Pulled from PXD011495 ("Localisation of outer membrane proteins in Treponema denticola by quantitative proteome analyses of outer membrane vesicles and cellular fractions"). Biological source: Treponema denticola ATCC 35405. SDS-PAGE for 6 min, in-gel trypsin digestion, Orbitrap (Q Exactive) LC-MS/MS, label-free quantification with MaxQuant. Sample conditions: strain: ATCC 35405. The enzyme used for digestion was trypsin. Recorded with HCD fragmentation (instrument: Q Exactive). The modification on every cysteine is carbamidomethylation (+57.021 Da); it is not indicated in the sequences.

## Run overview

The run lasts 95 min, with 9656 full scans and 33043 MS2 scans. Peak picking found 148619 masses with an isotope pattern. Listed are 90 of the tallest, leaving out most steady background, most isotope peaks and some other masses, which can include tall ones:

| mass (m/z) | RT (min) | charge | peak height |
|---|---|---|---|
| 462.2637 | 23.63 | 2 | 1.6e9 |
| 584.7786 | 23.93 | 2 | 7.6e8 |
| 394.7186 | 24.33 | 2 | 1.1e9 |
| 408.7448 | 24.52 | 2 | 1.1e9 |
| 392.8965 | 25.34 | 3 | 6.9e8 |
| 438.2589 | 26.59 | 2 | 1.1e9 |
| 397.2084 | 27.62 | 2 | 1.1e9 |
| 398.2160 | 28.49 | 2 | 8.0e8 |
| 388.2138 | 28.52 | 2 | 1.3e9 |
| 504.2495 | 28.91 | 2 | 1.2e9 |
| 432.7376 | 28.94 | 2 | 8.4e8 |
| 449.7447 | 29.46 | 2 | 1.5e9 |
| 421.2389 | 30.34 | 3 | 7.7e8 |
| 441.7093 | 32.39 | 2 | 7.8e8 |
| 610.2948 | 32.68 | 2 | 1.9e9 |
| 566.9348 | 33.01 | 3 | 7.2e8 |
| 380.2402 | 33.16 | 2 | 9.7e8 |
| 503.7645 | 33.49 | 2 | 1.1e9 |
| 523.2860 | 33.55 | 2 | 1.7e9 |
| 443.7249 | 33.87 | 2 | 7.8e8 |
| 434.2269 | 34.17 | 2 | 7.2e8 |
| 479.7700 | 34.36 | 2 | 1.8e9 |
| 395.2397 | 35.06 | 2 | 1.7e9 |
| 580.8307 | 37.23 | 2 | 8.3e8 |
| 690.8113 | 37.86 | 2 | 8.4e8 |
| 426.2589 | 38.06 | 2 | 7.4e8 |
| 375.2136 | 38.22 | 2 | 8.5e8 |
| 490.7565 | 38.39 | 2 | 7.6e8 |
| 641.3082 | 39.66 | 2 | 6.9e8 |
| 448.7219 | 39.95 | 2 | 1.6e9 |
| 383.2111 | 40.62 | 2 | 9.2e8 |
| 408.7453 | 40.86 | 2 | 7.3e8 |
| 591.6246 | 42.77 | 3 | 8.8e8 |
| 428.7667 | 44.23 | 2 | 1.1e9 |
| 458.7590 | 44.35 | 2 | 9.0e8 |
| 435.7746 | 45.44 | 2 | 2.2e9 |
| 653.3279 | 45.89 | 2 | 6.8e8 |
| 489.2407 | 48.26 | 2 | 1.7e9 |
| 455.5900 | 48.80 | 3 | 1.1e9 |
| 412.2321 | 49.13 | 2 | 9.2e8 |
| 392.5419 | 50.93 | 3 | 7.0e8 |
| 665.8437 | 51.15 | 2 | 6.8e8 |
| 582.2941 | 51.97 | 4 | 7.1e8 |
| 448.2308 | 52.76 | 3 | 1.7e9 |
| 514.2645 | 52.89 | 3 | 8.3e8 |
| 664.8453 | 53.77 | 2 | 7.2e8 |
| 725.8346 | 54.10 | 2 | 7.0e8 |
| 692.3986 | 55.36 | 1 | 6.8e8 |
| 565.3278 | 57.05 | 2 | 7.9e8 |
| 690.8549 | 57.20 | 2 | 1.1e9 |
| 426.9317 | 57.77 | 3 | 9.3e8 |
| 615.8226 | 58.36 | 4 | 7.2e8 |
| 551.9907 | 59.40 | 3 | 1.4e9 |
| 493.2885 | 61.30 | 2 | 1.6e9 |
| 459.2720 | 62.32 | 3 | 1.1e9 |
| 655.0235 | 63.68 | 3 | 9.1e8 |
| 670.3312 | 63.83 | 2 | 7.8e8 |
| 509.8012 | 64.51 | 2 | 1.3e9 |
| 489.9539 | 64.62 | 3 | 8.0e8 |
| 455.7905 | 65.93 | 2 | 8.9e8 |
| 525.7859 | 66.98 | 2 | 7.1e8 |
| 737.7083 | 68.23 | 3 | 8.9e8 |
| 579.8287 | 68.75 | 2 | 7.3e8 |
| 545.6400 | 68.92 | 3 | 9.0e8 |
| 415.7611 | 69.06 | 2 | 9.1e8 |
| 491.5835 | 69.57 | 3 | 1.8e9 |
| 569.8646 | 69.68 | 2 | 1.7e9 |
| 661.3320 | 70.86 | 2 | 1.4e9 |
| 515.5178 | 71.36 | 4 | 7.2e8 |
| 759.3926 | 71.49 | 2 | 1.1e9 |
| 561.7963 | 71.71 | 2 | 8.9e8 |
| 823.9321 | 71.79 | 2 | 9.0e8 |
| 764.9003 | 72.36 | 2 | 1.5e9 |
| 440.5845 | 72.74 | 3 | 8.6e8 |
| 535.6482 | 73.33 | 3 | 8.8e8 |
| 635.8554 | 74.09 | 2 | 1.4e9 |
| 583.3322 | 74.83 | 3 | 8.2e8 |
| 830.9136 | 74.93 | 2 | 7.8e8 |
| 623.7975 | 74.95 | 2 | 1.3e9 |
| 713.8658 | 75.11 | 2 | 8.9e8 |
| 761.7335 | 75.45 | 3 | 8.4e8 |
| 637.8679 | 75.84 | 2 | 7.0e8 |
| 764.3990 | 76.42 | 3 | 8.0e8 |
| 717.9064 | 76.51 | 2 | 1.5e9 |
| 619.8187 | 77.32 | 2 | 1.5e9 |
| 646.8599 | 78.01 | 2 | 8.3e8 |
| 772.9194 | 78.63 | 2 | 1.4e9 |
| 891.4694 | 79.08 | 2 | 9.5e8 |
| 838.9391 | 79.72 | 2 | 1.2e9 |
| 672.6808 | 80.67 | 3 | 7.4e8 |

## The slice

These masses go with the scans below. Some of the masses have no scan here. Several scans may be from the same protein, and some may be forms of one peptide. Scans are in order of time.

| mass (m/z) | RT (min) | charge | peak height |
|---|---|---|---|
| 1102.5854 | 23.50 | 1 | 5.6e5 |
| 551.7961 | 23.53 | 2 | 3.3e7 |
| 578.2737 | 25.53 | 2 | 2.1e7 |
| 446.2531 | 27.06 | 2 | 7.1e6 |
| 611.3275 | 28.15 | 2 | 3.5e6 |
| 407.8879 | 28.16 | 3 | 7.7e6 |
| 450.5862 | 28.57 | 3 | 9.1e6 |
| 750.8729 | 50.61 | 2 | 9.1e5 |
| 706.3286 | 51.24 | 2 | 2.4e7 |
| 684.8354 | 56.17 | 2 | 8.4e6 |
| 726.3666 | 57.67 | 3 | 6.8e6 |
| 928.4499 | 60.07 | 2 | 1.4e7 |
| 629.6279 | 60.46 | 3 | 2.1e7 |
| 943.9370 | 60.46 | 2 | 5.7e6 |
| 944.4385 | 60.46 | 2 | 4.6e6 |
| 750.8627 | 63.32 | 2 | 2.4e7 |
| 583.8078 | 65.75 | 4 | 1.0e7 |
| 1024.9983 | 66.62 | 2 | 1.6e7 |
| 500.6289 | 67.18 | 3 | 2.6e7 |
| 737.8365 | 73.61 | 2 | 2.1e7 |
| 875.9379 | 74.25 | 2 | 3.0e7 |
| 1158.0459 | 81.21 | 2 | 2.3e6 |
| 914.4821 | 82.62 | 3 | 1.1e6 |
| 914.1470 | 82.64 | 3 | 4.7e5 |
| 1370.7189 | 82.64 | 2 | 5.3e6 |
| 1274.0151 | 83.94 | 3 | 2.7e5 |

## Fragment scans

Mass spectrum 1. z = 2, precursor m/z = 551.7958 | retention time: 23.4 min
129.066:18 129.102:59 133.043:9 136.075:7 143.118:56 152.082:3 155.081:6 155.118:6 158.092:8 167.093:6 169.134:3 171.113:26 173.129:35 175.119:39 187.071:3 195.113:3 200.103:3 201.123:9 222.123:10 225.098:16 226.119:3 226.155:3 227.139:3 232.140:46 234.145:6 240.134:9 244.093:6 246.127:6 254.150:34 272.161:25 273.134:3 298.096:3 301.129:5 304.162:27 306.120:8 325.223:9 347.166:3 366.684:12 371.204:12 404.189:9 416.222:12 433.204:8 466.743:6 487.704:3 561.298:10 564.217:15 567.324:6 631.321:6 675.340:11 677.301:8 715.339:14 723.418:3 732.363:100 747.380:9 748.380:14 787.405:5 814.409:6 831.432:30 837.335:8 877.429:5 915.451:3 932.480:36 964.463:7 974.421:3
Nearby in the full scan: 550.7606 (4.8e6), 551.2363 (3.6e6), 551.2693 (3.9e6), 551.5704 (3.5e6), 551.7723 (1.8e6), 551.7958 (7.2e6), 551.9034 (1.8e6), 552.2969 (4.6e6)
Proposed peptide: GLTVGNKEER, high, 99%
Protein: Oligopeptide/dipeptide ABC transporter, periplasmic peptide-binding protein (TDE_0398, Q73QP5)
Fragment assignments: y6 732.363; a2 143.118; y1 175.119; y8 932.480; int TV-CO 173.129; b3-H2O 254.150; y7 831.432; y2 304.162; b2 171.113; b3 272.161; y6-NH3 715.339; y6++ 366.684; y7++ 416.222; y5 675.340; y4 561.298; int TV 201.123; y3 433.204; y1-NH3 158.092; y8++ 466.743; y7-NH3 814.409; y8-NH3 915.451

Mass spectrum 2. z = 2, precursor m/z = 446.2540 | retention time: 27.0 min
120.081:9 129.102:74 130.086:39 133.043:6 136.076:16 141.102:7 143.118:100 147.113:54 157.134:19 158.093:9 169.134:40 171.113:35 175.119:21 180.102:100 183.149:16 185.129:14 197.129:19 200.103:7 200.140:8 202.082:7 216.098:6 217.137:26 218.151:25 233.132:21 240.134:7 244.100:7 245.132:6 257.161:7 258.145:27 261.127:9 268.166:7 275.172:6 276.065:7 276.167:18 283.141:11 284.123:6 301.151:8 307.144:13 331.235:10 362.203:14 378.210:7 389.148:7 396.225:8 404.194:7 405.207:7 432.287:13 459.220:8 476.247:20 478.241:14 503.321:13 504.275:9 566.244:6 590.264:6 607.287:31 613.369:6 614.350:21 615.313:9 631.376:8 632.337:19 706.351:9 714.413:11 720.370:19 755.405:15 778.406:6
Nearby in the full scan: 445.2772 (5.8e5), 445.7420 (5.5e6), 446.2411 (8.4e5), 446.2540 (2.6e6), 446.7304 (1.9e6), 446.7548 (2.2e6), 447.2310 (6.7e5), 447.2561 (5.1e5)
Proposed peptide: LM[+15.9949]QATLAK, high, 99%
Protein: Oligopeptide/dipeptide ABC transporter, periplasmic peptide-binding protein (TDE_0398, Q73QP5)
Fragment assignments: y1-H2O 129.102; y1 147.113; y1-NH3 130.086; y2 218.151; a2 233.132; y6-NH3 614.350; b2-CH4SO 197.129; y4 432.287; y5 503.321; int QAT-H2O 283.141; y7-CH4SO 714.413; y3 331.235; b2 261.127; y6 631.376; b4-CH4SO 396.225; y2-H2O 200.140; int QAT 301.151; y7 778.406; y6-H2O 613.369

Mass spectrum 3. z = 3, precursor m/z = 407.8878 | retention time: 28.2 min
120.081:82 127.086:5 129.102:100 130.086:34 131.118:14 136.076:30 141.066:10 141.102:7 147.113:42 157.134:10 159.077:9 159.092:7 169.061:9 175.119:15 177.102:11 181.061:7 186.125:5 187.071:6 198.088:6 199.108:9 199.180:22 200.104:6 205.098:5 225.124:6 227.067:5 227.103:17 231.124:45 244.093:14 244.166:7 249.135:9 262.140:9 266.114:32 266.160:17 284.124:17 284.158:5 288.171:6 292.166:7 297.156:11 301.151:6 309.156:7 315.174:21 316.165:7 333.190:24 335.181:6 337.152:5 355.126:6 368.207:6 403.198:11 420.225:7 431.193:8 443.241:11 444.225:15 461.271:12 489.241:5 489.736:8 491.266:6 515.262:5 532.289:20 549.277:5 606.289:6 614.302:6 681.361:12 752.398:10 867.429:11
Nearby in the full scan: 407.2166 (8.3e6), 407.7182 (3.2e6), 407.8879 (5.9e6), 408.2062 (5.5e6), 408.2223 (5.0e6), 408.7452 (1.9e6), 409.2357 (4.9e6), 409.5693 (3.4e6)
Proposed peptide: ILQDAGYKADK, high, 99%
Protein: Oligopeptide/dipeptide ABC transporter, periplasmic peptide-binding protein (TDE_0398, Q73QP5)
Fragment assignments: y1-H2O 129.102; y1 147.113; y1-NH3 130.086; Imm-Y 136.076; a2 199.180; int DAG 244.093; y6 681.361; y4 461.271; y8 867.429; y7 752.398; y2 262.140; y9-NH3++ 489.736; int AGYK 420.225; y9-H2O++ 489.241

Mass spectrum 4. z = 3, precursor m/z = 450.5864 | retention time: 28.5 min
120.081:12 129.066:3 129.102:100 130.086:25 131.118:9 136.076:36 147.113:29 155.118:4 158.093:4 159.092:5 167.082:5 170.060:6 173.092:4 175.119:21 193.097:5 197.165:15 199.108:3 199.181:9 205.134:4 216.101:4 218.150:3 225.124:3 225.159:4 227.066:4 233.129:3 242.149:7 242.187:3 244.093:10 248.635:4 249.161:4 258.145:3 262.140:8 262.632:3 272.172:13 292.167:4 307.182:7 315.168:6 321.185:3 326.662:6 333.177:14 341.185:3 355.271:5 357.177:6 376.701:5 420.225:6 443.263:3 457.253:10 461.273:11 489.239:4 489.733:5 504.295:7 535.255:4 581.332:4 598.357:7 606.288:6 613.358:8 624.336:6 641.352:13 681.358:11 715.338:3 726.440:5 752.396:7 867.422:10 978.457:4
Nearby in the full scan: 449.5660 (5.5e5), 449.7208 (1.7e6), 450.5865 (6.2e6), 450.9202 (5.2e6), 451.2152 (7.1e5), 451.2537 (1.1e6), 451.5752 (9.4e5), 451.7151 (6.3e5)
Compared with scan 3, the neutral mass is about 128.10 Da heavier. The peaks in common include scan 3's y1, y2, y4, y6, y7 and y8.
Proposed peptide: KILQDAGYKADK, high, 99%
Protein: Oligopeptide/dipeptide ABC transporter, periplasmic peptide-binding protein (TDE_0398, Q73QP5)
Fragment assignments: y1-H2O 129.102; Imm-Y 136.076; y1 147.113; y1-NH3 130.086; y3 333.177; y6 681.358; y4 461.273; y8 867.422; int DAG 244.093; y2 262.140; b5 598.357; y7 752.396; int LQD 357.177; int AGYK 420.225; y3-H2O 315.168; y5 624.336; y9-NH3++ 489.733; y7++ 376.701; b3 355.271; y9-NH3 978.457; b2-NH3 225.159; b5-NH3 581.332; y9-H2O++ 489.239; y4-H2O 443.263; y6++ 341.185; b2 242.187

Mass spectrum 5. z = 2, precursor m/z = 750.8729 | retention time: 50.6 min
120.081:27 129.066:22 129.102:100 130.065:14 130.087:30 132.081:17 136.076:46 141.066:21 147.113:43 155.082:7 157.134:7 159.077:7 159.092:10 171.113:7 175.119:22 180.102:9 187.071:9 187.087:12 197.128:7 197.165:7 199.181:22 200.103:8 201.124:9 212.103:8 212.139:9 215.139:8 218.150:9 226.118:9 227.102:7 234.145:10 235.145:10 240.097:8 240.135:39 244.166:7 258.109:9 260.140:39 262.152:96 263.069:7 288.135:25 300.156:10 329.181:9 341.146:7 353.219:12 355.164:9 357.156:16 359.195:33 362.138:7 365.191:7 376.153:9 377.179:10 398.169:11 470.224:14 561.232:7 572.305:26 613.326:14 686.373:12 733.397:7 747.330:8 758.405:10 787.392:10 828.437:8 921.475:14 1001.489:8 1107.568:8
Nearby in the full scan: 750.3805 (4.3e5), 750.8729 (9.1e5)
Proposed peptide: unassigned

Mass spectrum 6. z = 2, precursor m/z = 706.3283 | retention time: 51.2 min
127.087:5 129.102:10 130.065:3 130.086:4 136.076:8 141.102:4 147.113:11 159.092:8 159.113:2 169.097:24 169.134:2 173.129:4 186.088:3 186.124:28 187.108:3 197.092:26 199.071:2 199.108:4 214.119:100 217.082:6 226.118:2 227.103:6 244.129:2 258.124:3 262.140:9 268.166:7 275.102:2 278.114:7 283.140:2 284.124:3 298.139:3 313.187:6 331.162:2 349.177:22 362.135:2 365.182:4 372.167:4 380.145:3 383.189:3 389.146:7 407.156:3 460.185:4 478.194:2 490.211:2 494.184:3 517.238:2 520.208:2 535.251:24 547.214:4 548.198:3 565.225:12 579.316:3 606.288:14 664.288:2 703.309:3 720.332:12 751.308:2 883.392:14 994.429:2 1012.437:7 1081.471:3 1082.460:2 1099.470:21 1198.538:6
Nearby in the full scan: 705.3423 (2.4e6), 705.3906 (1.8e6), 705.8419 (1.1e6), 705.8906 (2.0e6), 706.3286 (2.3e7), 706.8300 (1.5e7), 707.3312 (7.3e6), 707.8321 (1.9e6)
Proposed peptide: VNVSEYNAWSDK, high, 99%
Protein: Oligopeptide/dipeptide ABC transporter, periplasmic peptide-binding protein (TDE_0398, Q73QP5)
Fragment assignments: b2 214.119; a2 186.124; b2-NH3 197.092; y4 535.251; int VS-H2O 169.097; y9 1099.470; y5 606.288; y7 883.392; y6 720.332; y1 147.113; y1-H2O 129.102; y2 262.140; Imm-Y 136.076; Imm-W 159.092; int YN 278.114; int WSD 389.146; y8 1012.437; y10 1198.538; b3 313.187; int SE 217.082; y1-NH3 130.086; int NAW 372.167; int AWSD 460.185; int VS 187.108; y6-NH3 703.309; int AW 258.124; int NA 186.088; b4-NH3 383.189; int EYN 407.156; int SEY 380.145; int SE-H2O 199.071; int VS-CO 159.113; y8-H2O 994.429; y3-H2O 331.162; y4-H2O 517.238; int EYNA 478.194; int SEY-H2O 362.135; y2-H2O 244.129

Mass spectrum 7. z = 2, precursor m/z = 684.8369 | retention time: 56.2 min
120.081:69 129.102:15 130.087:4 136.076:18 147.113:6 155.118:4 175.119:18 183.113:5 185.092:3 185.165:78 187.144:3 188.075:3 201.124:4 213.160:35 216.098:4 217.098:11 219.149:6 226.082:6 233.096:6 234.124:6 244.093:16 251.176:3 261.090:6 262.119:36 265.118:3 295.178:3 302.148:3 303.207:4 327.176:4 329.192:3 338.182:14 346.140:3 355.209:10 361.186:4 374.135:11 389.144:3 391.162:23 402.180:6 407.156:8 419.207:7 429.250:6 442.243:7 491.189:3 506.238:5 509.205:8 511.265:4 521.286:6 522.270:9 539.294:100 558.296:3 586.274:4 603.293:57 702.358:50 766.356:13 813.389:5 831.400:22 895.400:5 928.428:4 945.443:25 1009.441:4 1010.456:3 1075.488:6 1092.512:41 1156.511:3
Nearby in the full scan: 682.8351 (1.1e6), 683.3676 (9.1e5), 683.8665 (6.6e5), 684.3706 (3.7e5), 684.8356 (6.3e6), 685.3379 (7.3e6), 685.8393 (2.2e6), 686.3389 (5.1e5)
Proposed peptide: LVFNEYPSPM[+15.9949]R, high, 99%
Protein: Oligopeptide/dipeptide ABC transporter, periplasmic peptide-binding protein (TDE_0398, Q73QP5)
Fragment assignments: y5-CH4SO 539.294; a2 185.165; Imm-F 120.081; y5 603.293; y6-CH4SO 702.358; y9-CH4SO 1092.512; b2 213.160; y8-CH4SO 945.443; int FNE 391.162; y7-CH4SO 831.400; Imm-Y 136.076; y1 175.119; y6 766.356; y3-CH4SO 355.209; int NEY 407.156; y4-CH4SO 442.243; y3 419.207; y3-NH3 402.180; y7 895.400; y4 506.238; y8 1009.441; int VFN 361.186; y9 1156.511; y5++ 302.148; int NEY-H2O 389.144

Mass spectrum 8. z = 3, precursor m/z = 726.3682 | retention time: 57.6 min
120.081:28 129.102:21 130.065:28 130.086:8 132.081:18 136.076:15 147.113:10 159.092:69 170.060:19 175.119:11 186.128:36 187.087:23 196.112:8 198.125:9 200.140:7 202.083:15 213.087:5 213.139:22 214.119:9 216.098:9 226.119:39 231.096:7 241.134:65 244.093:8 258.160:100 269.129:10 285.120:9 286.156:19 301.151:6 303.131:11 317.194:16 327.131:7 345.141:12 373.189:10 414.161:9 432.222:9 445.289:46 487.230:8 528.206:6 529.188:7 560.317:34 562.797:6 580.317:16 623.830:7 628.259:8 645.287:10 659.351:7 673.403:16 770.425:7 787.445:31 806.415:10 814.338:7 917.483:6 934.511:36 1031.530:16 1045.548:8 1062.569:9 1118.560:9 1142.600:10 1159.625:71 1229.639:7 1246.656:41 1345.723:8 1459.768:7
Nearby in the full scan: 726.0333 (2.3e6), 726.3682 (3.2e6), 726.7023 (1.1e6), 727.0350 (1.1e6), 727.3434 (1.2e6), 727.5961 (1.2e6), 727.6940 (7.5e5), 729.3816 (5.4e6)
Proposed peptide: WVSNTENVSPQFNIDAARK with an M+1 precursor, high, 99%
Protein: Oligopeptide/dipeptide ABC transporter, periplasmic peptide-binding protein (TDE_0398, Q73QP5)
Fragment assignments: a2 258.160; y10 1159.625; Imm-W 159.092; y4 445.289; y11 1246.656; int PQ 226.119; y8 934.511; y5 560.317; y7 787.445; Imm-F 120.081; y1-H2O 129.102; b2 286.156; y6 673.403; y10++ 580.317; int SN 202.083; int NTE 345.141; int SNT 303.131; b3 373.189; y1 147.113; y10-NH3 1142.600; y9 1062.569; int NT 216.098; int SNT-H2O 285.120; int PQ-CO 198.125; int NV 214.119; int EN 244.093; y9-NH3 1045.548; y1-NH3 130.086; b4 487.230; y12 1345.723; b7-NH3 814.338; int NTE-H2O 327.131; int TE 231.096; y11-NH3 1229.639; y11++ 623.830; y13 1459.768; y8-NH3 917.483; int VSN 301.151; int TE-H2O 213.087

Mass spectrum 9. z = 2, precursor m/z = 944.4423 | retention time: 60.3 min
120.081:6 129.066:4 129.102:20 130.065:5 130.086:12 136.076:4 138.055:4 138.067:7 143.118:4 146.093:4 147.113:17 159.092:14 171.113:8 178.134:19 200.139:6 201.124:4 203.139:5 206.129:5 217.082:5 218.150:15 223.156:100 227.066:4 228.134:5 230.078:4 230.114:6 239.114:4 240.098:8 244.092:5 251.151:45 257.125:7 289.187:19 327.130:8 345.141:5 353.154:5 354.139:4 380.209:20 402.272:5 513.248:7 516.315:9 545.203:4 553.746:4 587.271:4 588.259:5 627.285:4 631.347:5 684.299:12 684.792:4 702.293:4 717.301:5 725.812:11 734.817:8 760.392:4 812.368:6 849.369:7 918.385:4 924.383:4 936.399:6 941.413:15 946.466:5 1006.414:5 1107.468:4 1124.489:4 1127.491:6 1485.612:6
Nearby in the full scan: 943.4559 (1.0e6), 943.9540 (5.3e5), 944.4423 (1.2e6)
Proposed peptide: HIFDNGQEWEDNIAAK with an M+1 precursor, high, 99%
Protein: Oligopeptide/dipeptide ABC transporter, periplasmic peptide-binding protein (TDE_0398, Q73QP5)
Fragment assignments: a2 223.156; b2 251.151; b3-H2O 380.209; y1-H2O 129.102; y3 289.187; y1 147.113; b8 941.413; y2 218.150; Imm-W 159.092; y1-NH3 130.086; y5 516.315; b4 513.248; Imm-F 120.081; y2-H2O 200.139; b12 1485.612; b9 1127.491; b7 812.368; y6 631.347; y8 946.466; int NI 228.134; y4 402.272; b5 627.285; int DN 230.078; int WEDN 545.203; y2-NH3 201.124; b8-NH3 924.383; y7 760.392

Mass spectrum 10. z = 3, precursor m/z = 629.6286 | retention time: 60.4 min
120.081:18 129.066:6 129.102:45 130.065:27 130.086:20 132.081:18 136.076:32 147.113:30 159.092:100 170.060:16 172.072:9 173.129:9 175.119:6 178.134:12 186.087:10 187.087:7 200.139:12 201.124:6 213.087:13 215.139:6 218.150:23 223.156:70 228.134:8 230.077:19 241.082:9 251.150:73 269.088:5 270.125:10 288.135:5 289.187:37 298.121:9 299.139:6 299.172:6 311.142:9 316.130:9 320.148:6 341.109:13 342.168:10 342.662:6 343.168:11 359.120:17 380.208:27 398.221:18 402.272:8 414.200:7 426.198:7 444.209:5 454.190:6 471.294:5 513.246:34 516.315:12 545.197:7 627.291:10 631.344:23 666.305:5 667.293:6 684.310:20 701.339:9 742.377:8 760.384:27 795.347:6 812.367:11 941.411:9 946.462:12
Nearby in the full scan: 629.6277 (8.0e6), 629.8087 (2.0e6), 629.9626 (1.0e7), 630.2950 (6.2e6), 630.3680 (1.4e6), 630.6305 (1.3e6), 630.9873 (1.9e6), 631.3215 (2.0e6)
Proposed peptide: HIFDNGQEWEDNIAAK, high, 99%
Protein: Oligopeptide/dipeptide ABC transporter, periplasmic peptide-binding protein (TDE_0398, Q73QP5)
Fragment assignments: Imm-W 159.092; b2 251.150; a2 223.156; y1-H2O 129.102; y3 289.187; b4 513.246; y1 147.113; y7 760.384; b3-H2O 380.208; y6 631.344; y2 218.150; b6 684.310; y1-NH3 130.086; int DN 230.077; Imm-F 120.081; b3 398.221; int EDN 359.120; int EDN-H2O 341.109; y8 946.462; y2-H2O 200.139; y5 516.315; b7 812.367; int GQ 186.087; b5 627.291; b8 941.411; int NG 172.072; int EW-H2O 298.121; int EW 316.130; int NI 228.134; y4 402.272; y7-H2O 742.377; int WEDN 545.197; int DNIA 414.200; b7-NH3 795.347; y2-NH3 201.124; b6++ 342.662; int NIA 299.172; b6-H2O 666.305; int EW-CO 288.135

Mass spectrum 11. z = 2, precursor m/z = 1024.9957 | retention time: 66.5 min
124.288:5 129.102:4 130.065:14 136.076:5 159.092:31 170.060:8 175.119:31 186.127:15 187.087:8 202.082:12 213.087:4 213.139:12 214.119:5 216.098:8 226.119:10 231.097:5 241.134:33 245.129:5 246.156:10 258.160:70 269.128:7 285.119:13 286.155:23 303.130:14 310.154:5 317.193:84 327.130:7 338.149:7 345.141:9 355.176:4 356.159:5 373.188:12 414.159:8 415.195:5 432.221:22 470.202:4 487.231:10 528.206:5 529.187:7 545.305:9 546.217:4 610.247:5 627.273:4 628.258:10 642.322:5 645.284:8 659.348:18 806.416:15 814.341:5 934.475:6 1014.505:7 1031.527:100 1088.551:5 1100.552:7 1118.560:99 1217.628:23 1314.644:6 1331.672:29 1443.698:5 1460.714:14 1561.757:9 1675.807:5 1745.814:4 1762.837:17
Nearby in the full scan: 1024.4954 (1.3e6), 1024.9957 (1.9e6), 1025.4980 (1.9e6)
Proposed peptide: WVSNTENVSPQFNIDAAR with an M+1 precursor, high, 99%
Protein: Oligopeptide/dipeptide ABC transporter, periplasmic peptide-binding protein (TDE_0398, Q73QP5)
Fragment assignments: y9 1031.527; y10 1118.560; y3 317.193; a2 258.160; Imm-W 159.092; y1 175.119; y12 1331.672; y11 1217.628; b2 286.155; y4 432.221; y6 659.348; y16 1762.837; y7 806.416; y13 1460.714; int SNT 303.130; int SNT-H2O 285.119; b3 373.188; int SN 202.082; int PQ 226.119; b4 487.231; y2 246.156; int NTE 345.141; y5 545.305; y14 1561.757; int NT 216.098; int NTE-H2O 327.130; y10-H2O 1100.552; y9-NH3 1014.505; y8 934.475; y12-NH3 1314.644; y6-NH3 642.322; int NV 214.119; b7-NH3 814.341; int TE 231.097; y4-NH3 415.195; y13-NH3 1443.698; y15 1675.807; b3-H2O 355.176; b4-NH3 470.202; y16-NH3 1745.814; int TE-H2O 213.087

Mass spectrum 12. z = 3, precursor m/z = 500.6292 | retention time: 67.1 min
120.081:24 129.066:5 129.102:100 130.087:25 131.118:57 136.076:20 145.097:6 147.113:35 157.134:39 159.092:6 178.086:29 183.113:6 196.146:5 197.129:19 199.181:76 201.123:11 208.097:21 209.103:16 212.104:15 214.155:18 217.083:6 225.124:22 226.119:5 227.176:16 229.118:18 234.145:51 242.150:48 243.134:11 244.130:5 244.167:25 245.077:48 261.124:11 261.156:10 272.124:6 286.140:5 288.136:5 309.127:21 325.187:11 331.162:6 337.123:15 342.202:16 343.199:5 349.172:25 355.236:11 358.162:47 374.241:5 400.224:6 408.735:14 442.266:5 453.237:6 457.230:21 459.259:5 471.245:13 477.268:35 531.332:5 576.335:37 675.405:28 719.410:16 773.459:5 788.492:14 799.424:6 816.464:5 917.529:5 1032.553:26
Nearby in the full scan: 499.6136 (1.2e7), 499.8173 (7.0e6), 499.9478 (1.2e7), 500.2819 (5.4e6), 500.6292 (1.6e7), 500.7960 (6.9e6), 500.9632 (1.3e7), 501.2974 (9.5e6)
Proposed peptide: LQIIDEIVVKDSK, high, 99%
Protein: Oligopeptide/dipeptide ABC transporter, periplasmic peptide-binding protein (TDE_0398, Q73QP5)
Fragment assignments: y1-H2O 129.102; y2 234.145; b2 242.150; int IDE 358.162; y5 576.335; y1 147.113; y4 477.268; y6 675.405; y9 1032.553; y1-NH3 130.087; y3 349.172; b2-NH3 225.124; int DEIV 457.230; a2 214.155; int IID 342.202; y7 788.492; int IIDE 471.245; b3 355.236; y3-H2O 331.162; y4-H2O 459.259; int VKD 343.199; y8 917.529; int VVKD 442.266

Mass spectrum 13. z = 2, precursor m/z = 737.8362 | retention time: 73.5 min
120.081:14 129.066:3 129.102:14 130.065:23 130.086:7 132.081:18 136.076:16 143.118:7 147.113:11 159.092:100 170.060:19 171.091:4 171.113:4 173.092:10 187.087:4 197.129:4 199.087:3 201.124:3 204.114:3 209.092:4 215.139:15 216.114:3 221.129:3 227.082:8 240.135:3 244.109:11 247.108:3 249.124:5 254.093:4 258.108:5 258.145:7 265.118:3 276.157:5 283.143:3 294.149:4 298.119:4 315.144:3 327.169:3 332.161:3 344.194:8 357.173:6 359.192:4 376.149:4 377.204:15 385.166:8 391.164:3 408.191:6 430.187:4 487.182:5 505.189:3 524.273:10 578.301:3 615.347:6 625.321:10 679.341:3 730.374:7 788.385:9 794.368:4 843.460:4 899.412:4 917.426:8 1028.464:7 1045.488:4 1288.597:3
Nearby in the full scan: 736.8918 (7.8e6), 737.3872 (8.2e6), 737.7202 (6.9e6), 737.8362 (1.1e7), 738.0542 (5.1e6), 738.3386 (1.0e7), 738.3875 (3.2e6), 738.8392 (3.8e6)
Proposed peptide: WGWQEYTFTEK, high, 99%
Protein: Oligopeptide/dipeptide ABC transporter, periplasmic peptide-binding protein (TDE_0398, Q73QP5)
Fragment assignments: Imm-W 159.092; Imm-Y 136.076; y3 377.204; y1-H2O 129.102; Imm-F 120.081; b2 244.109; y1 147.113; y4 524.273; y5 625.321; y6 788.385; y7 917.426; y2-H2O 258.145; y8-NH3 1028.464; y1-NH3 130.086; int QE 258.108; y2 276.157; int TF 249.124; y8 1045.488; b3 430.187; y3-H2O 359.192; y7-H2O 899.412; int TF-CO 221.129; int WQ 315.144; y10 1288.597; a2 216.114; int YT 265.118; int YT-H2O 247.108

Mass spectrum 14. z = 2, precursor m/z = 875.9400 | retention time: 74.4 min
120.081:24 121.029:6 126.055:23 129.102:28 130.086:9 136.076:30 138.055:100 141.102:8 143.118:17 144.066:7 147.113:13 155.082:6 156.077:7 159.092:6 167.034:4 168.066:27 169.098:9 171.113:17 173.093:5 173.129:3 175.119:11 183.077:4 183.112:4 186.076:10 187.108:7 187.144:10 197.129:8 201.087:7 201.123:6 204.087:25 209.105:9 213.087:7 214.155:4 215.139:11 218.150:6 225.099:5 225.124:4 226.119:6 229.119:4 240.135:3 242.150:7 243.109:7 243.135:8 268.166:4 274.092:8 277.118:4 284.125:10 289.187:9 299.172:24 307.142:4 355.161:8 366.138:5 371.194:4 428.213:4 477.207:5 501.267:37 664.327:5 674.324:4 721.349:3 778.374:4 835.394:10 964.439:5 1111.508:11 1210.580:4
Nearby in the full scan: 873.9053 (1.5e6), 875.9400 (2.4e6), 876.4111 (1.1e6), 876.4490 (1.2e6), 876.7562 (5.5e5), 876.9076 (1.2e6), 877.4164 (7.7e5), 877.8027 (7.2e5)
Proposed peptide: GLQIEVFEGGGYPDAAK, high, 99%
Protein: Oligopeptide/dipeptide ABC transporter, periplasmic peptide-binding protein (TDE_0398, Q73QP5)
Fragment assignments: y5 501.267; Imm-Y 136.076; y1-H2O 129.102; b3 299.172; Imm-F 120.081; a2 143.118; b2 171.113; y1 147.113; y11 1111.508; y9 835.394; int PDA 284.125; y1-NH3 130.086; y3 289.187; int PDAA 355.161; y2 218.150; y2-NH3 201.123; y10 964.439; y6 664.327; y8 778.374; y12 1210.580; int QIE 371.194; y7 721.349

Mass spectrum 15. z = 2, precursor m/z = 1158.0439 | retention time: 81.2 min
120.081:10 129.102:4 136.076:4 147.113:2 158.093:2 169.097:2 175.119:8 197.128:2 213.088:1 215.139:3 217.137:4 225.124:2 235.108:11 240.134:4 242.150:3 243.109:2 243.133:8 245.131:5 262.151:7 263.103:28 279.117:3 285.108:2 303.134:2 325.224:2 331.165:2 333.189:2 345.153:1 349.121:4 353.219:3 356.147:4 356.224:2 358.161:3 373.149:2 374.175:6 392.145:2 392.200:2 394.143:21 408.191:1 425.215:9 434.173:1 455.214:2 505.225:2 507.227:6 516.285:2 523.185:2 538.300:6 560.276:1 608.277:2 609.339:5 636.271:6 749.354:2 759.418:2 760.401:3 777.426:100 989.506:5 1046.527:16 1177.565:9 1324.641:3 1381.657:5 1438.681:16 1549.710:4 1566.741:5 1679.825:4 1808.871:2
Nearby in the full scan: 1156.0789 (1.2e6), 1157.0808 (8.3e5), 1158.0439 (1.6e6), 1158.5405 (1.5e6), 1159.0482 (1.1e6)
Proposed peptide: DFMLELQGGFMGPDPAALYSR, high, 99%
Protein: Oligopeptide/dipeptide ABC transporter, periplasmic peptide-binding protein (TDE_0398, Q73QP5)
Fragment assignments: y7 777.426; b2 263.103; b3 394.143; y14 1438.681; y10 1046.527; a2 235.108; Imm-F 120.081; y3 425.215; y11 1177.565; y1 175.119; int LE 243.133; y2 262.151; b4 507.227; y4 538.300; int MLE 374.175; b5 636.271; int ML 245.131; y9 989.506; y5 609.339; y13 1381.657; y15 1566.741; y16 1679.825; int PAA 240.134; int ML-CO 217.137; Imm-Y 136.076; y15-NH3 1549.710; y12 1324.641; int FM 279.117; y7-NH3 760.401; int LQ 242.150; int PAAL 353.219; int LE-CO 215.139; y7-H2O 759.418; a5 608.277; y17 1808.871; b6 749.354; int PAALY 516.285; int LE-H2O 225.124; int PA 169.097; y1-NH3 158.093; int QGG 243.109; int FML 392.200; y3-NH3 408.191; int PD 213.088

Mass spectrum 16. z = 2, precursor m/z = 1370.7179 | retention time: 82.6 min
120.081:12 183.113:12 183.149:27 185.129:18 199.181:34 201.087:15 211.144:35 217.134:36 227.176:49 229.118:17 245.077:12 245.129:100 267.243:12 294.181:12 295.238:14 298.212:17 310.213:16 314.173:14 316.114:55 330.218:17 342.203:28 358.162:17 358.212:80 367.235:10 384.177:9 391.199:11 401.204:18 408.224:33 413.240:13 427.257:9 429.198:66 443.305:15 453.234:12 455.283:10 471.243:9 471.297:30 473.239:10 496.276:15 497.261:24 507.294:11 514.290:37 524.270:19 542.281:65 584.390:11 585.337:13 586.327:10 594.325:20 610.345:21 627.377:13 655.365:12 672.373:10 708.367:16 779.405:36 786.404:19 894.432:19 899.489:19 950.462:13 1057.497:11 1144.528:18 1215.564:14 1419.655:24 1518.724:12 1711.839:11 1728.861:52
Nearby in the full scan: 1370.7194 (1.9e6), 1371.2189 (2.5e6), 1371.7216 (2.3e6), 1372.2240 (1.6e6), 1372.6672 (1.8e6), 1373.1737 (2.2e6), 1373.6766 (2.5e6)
Proposed peptide: ILAEDLPFIPIVGFASYDANSVNFK, high, 99%
Protein: Oligopeptide/dipeptide ABC transporter, periplasmic peptide-binding protein (TDE_0398, Q73QP5)
Fragment assignments: int LPF 358.212; int LAED 429.198; b5 542.281; int AED 316.114; y16 1728.861; b2 227.176; a5 514.290; y7 779.405; a2 199.181; y3 408.224; int LPFI 471.297; y13 1419.655; y5 594.325; b5-H2O 524.270; b8 899.489; y8 894.432; y10 1144.528; b3 298.212; int EDL 358.162; y6 708.367; int PIV 310.213; y11 1215.564; int LAE 314.173; int PIVGFA 585.337; b6 655.365; y2 294.181; Imm-F 120.081; y14 1518.724; y3-NH3 391.199; y9 1057.497; y4 507.294; y16-NH3 1711.839; int PIVG 367.235; int DLPF 473.239; b4 427.257

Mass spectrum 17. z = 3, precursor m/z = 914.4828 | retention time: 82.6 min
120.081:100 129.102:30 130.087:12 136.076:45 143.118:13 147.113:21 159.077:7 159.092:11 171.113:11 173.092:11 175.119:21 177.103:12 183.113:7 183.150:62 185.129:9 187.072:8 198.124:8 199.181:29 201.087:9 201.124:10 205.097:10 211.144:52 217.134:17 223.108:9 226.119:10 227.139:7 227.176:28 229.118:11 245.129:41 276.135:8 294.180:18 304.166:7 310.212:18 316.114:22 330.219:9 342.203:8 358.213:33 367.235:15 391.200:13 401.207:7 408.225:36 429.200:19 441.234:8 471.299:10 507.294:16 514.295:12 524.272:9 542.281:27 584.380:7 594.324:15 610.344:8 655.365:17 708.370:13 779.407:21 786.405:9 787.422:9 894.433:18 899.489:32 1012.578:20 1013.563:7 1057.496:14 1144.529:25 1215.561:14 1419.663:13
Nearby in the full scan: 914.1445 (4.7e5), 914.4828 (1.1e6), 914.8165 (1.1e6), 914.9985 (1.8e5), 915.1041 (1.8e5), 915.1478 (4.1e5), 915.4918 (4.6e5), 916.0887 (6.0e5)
Proposed peptide: ILAEDLPFIPIVGFASYDANSVNFK with an M+1 precursor, high, 99%
Protein: Oligopeptide/dipeptide ABC transporter, periplasmic peptide-binding protein (TDE_0398, Q73QP5)
Fragment assignments: Imm-F 120.081; int LP-CO 183.150; int LP 211.144; Imm-Y 136.076; int PF 245.129; y3 408.225; int LPF 358.213; b8 899.489; y1-H2O 129.102; a2 199.181; b2 227.176; b5 542.281; y10 1144.529; int AED 316.114; y7 779.407; y1 147.113; b9 1012.578; int LAED 429.200; y8 894.433; y2 294.180; int PIV 310.212; b6 655.365; int PF-CO 217.134; y4 507.294; y5 594.324; int PIVG 367.235; y11 1215.561; y9 1057.496; y3-NH3 391.200; y13 1419.663; y6 708.370; y1-NH3 130.087; int GF-CO 177.103; int DL 229.118; int AE-CO 173.092; int GF 205.097; int DL-CO 201.124; int LPFI 471.299; int AE 201.087; b5-H2O 524.272; int LA 185.129; int GFA 276.135; int DA 187.072; int AS 159.077; int VGF 304.166

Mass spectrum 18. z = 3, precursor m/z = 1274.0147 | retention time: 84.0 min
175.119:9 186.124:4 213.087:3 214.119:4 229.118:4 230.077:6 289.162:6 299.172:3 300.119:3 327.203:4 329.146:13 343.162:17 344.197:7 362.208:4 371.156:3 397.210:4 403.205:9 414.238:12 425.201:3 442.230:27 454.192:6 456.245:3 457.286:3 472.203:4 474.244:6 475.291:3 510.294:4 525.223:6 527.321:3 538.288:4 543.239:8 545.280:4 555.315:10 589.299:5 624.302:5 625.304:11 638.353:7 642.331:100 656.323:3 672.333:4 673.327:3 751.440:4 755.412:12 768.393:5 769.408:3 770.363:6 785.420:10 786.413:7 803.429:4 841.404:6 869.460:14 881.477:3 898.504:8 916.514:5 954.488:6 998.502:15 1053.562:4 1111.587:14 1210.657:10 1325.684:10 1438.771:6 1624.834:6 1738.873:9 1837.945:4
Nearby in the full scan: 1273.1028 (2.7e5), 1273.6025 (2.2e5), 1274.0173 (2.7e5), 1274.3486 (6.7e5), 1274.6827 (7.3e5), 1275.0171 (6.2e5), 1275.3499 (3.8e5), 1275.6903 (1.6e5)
Proposed peptide: IDNVIFTIIPDSATAVQALVNGEIDVLENIPAANNR, high, 99%
Protein: Oligopeptide/dipeptide ABC transporter, periplasmic peptide-binding protein (TDE_0398, Q73QP5)
Fragment assignments: y6 642.331; b4 442.230; b3 343.162; y9 998.502; y8 869.460; y10 1111.587; int DNV 329.146; y7 755.412; a4 414.238; y6-NH3 625.304; y12 1325.684; b7-H2O 785.420; b5 555.315; y11 1210.657; y3 403.205; y16 1738.873; y1 175.119; int PDSATA 543.239; b8-H2O 898.504; int IFT-H2O 344.197; y15 1624.834; y4 474.244; y2 289.162; y13 1438.771; int DN 230.077; b8 916.514; b7 803.429; b5-NH3 538.288; int NVI 327.203; int NV 214.119; y17 1837.945; int NV-CO 186.124; int IFT 362.208; int PDSAT 472.203; b2 229.118; y5 545.280; a5 527.321; b4-NH3 425.201; int PDSA 371.156; int IFTI 475.291; int PDS 300.119; int AVQ 299.172; int VLEN 456.245; int PD 213.087

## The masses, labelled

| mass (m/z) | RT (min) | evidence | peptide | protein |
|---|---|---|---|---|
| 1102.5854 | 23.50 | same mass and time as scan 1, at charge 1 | GLTVGNKEER | Oligopeptide/dipeptide ABC transporter, periplasmic peptide-binding protein (Q73QP5) |
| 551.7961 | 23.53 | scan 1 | GLTVGNKEER | Oligopeptide/dipeptide ABC transporter, periplasmic peptide-binding protein (Q73QP5) |
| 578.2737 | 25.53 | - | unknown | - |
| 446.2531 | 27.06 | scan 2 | LM[+15.9949]QATLAK | Oligopeptide/dipeptide ABC transporter, periplasmic peptide-binding protein (Q73QP5) |
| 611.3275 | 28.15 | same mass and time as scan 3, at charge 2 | ILQDAGYKADK | Oligopeptide/dipeptide ABC transporter, periplasmic peptide-binding protein (Q73QP5) |
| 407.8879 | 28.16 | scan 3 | ILQDAGYKADK | Oligopeptide/dipeptide ABC transporter, periplasmic peptide-binding protein (Q73QP5) |
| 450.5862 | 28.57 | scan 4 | KILQDAGYKADK | Oligopeptide/dipeptide ABC transporter, periplasmic peptide-binding protein (Q73QP5) |
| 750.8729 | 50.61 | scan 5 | unknown | - |
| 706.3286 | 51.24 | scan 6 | VNVSEYNAWSDK | Oligopeptide/dipeptide ABC transporter, periplasmic peptide-binding protein (Q73QP5) |
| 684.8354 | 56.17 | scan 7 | LVFNEYPSPM[+15.9949]R | Oligopeptide/dipeptide ABC transporter, periplasmic peptide-binding protein (Q73QP5) |
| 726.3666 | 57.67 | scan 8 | WVSNTENVSPQFNIDAARK with an M+1 precursor | Oligopeptide/dipeptide ABC transporter, periplasmic peptide-binding protein (Q73QP5) |
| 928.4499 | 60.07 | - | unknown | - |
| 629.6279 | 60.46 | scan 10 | HIFDNGQEWEDNIAAK | Oligopeptide/dipeptide ABC transporter, periplasmic peptide-binding protein (Q73QP5) |
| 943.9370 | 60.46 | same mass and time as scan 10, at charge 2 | HIFDNGQEWEDNIAAK | Oligopeptide/dipeptide ABC transporter, periplasmic peptide-binding protein (Q73QP5) |
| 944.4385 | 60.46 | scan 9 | HIFDNGQEWEDNIAAK with an M+1 precursor | Oligopeptide/dipeptide ABC transporter, periplasmic peptide-binding protein (Q73QP5) |
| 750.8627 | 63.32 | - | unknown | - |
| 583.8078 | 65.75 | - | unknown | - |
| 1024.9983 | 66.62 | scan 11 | WVSNTENVSPQFNIDAAR with an M+1 precursor | Oligopeptide/dipeptide ABC transporter, periplasmic peptide-binding protein (Q73QP5) |
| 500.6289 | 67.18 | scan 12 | LQIIDEIVVKDSK | Oligopeptide/dipeptide ABC transporter, periplasmic peptide-binding protein (Q73QP5) |
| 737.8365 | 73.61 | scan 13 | WGWQEYTFTEK | Oligopeptide/dipeptide ABC transporter, periplasmic peptide-binding protein (Q73QP5) |
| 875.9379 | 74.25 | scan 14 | GLQIEVFEGGGYPDAAK | Oligopeptide/dipeptide ABC transporter, periplasmic peptide-binding protein (Q73QP5) |
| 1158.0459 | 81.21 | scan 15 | DFMLELQGGFMGPDPAALYSR | Oligopeptide/dipeptide ABC transporter, periplasmic peptide-binding protein (Q73QP5) |
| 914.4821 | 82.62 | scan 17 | ILAEDLPFIPIVGFASYDANSVNFK with an M+1 precursor | Oligopeptide/dipeptide ABC transporter, periplasmic peptide-binding protein (Q73QP5) |
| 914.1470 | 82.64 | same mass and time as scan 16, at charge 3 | ILAEDLPFIPIVGFASYDANSVNFK | Oligopeptide/dipeptide ABC transporter, periplasmic peptide-binding protein (Q73QP5) |
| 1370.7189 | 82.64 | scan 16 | ILAEDLPFIPIVGFASYDANSVNFK | Oligopeptide/dipeptide ABC transporter, periplasmic peptide-binding protein (Q73QP5) |
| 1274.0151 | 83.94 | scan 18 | IDNVIFTIIPDSATAVQALVNGEIDVLENIPAANNR | Oligopeptide/dipeptide ABC transporter, periplasmic peptide-binding protein (Q73QP5) |

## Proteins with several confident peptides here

- Scans 1, 2, 3, 4, 6, 7, 8, 9, 10, 11, 12, 13, 14, 15, 16, 17 and 18: 15 peptides of Oligopeptide/dipeptide ABC transporter, periplasmic peptide-binding protein (TDE_0398, Q73QP5). These scans cover residues 139-151, 179-194, 229-264, 274-284, 334-363, 370-394, 401-412, 418-438, 462-471, 481-505 and 515-525 of its 527 residues.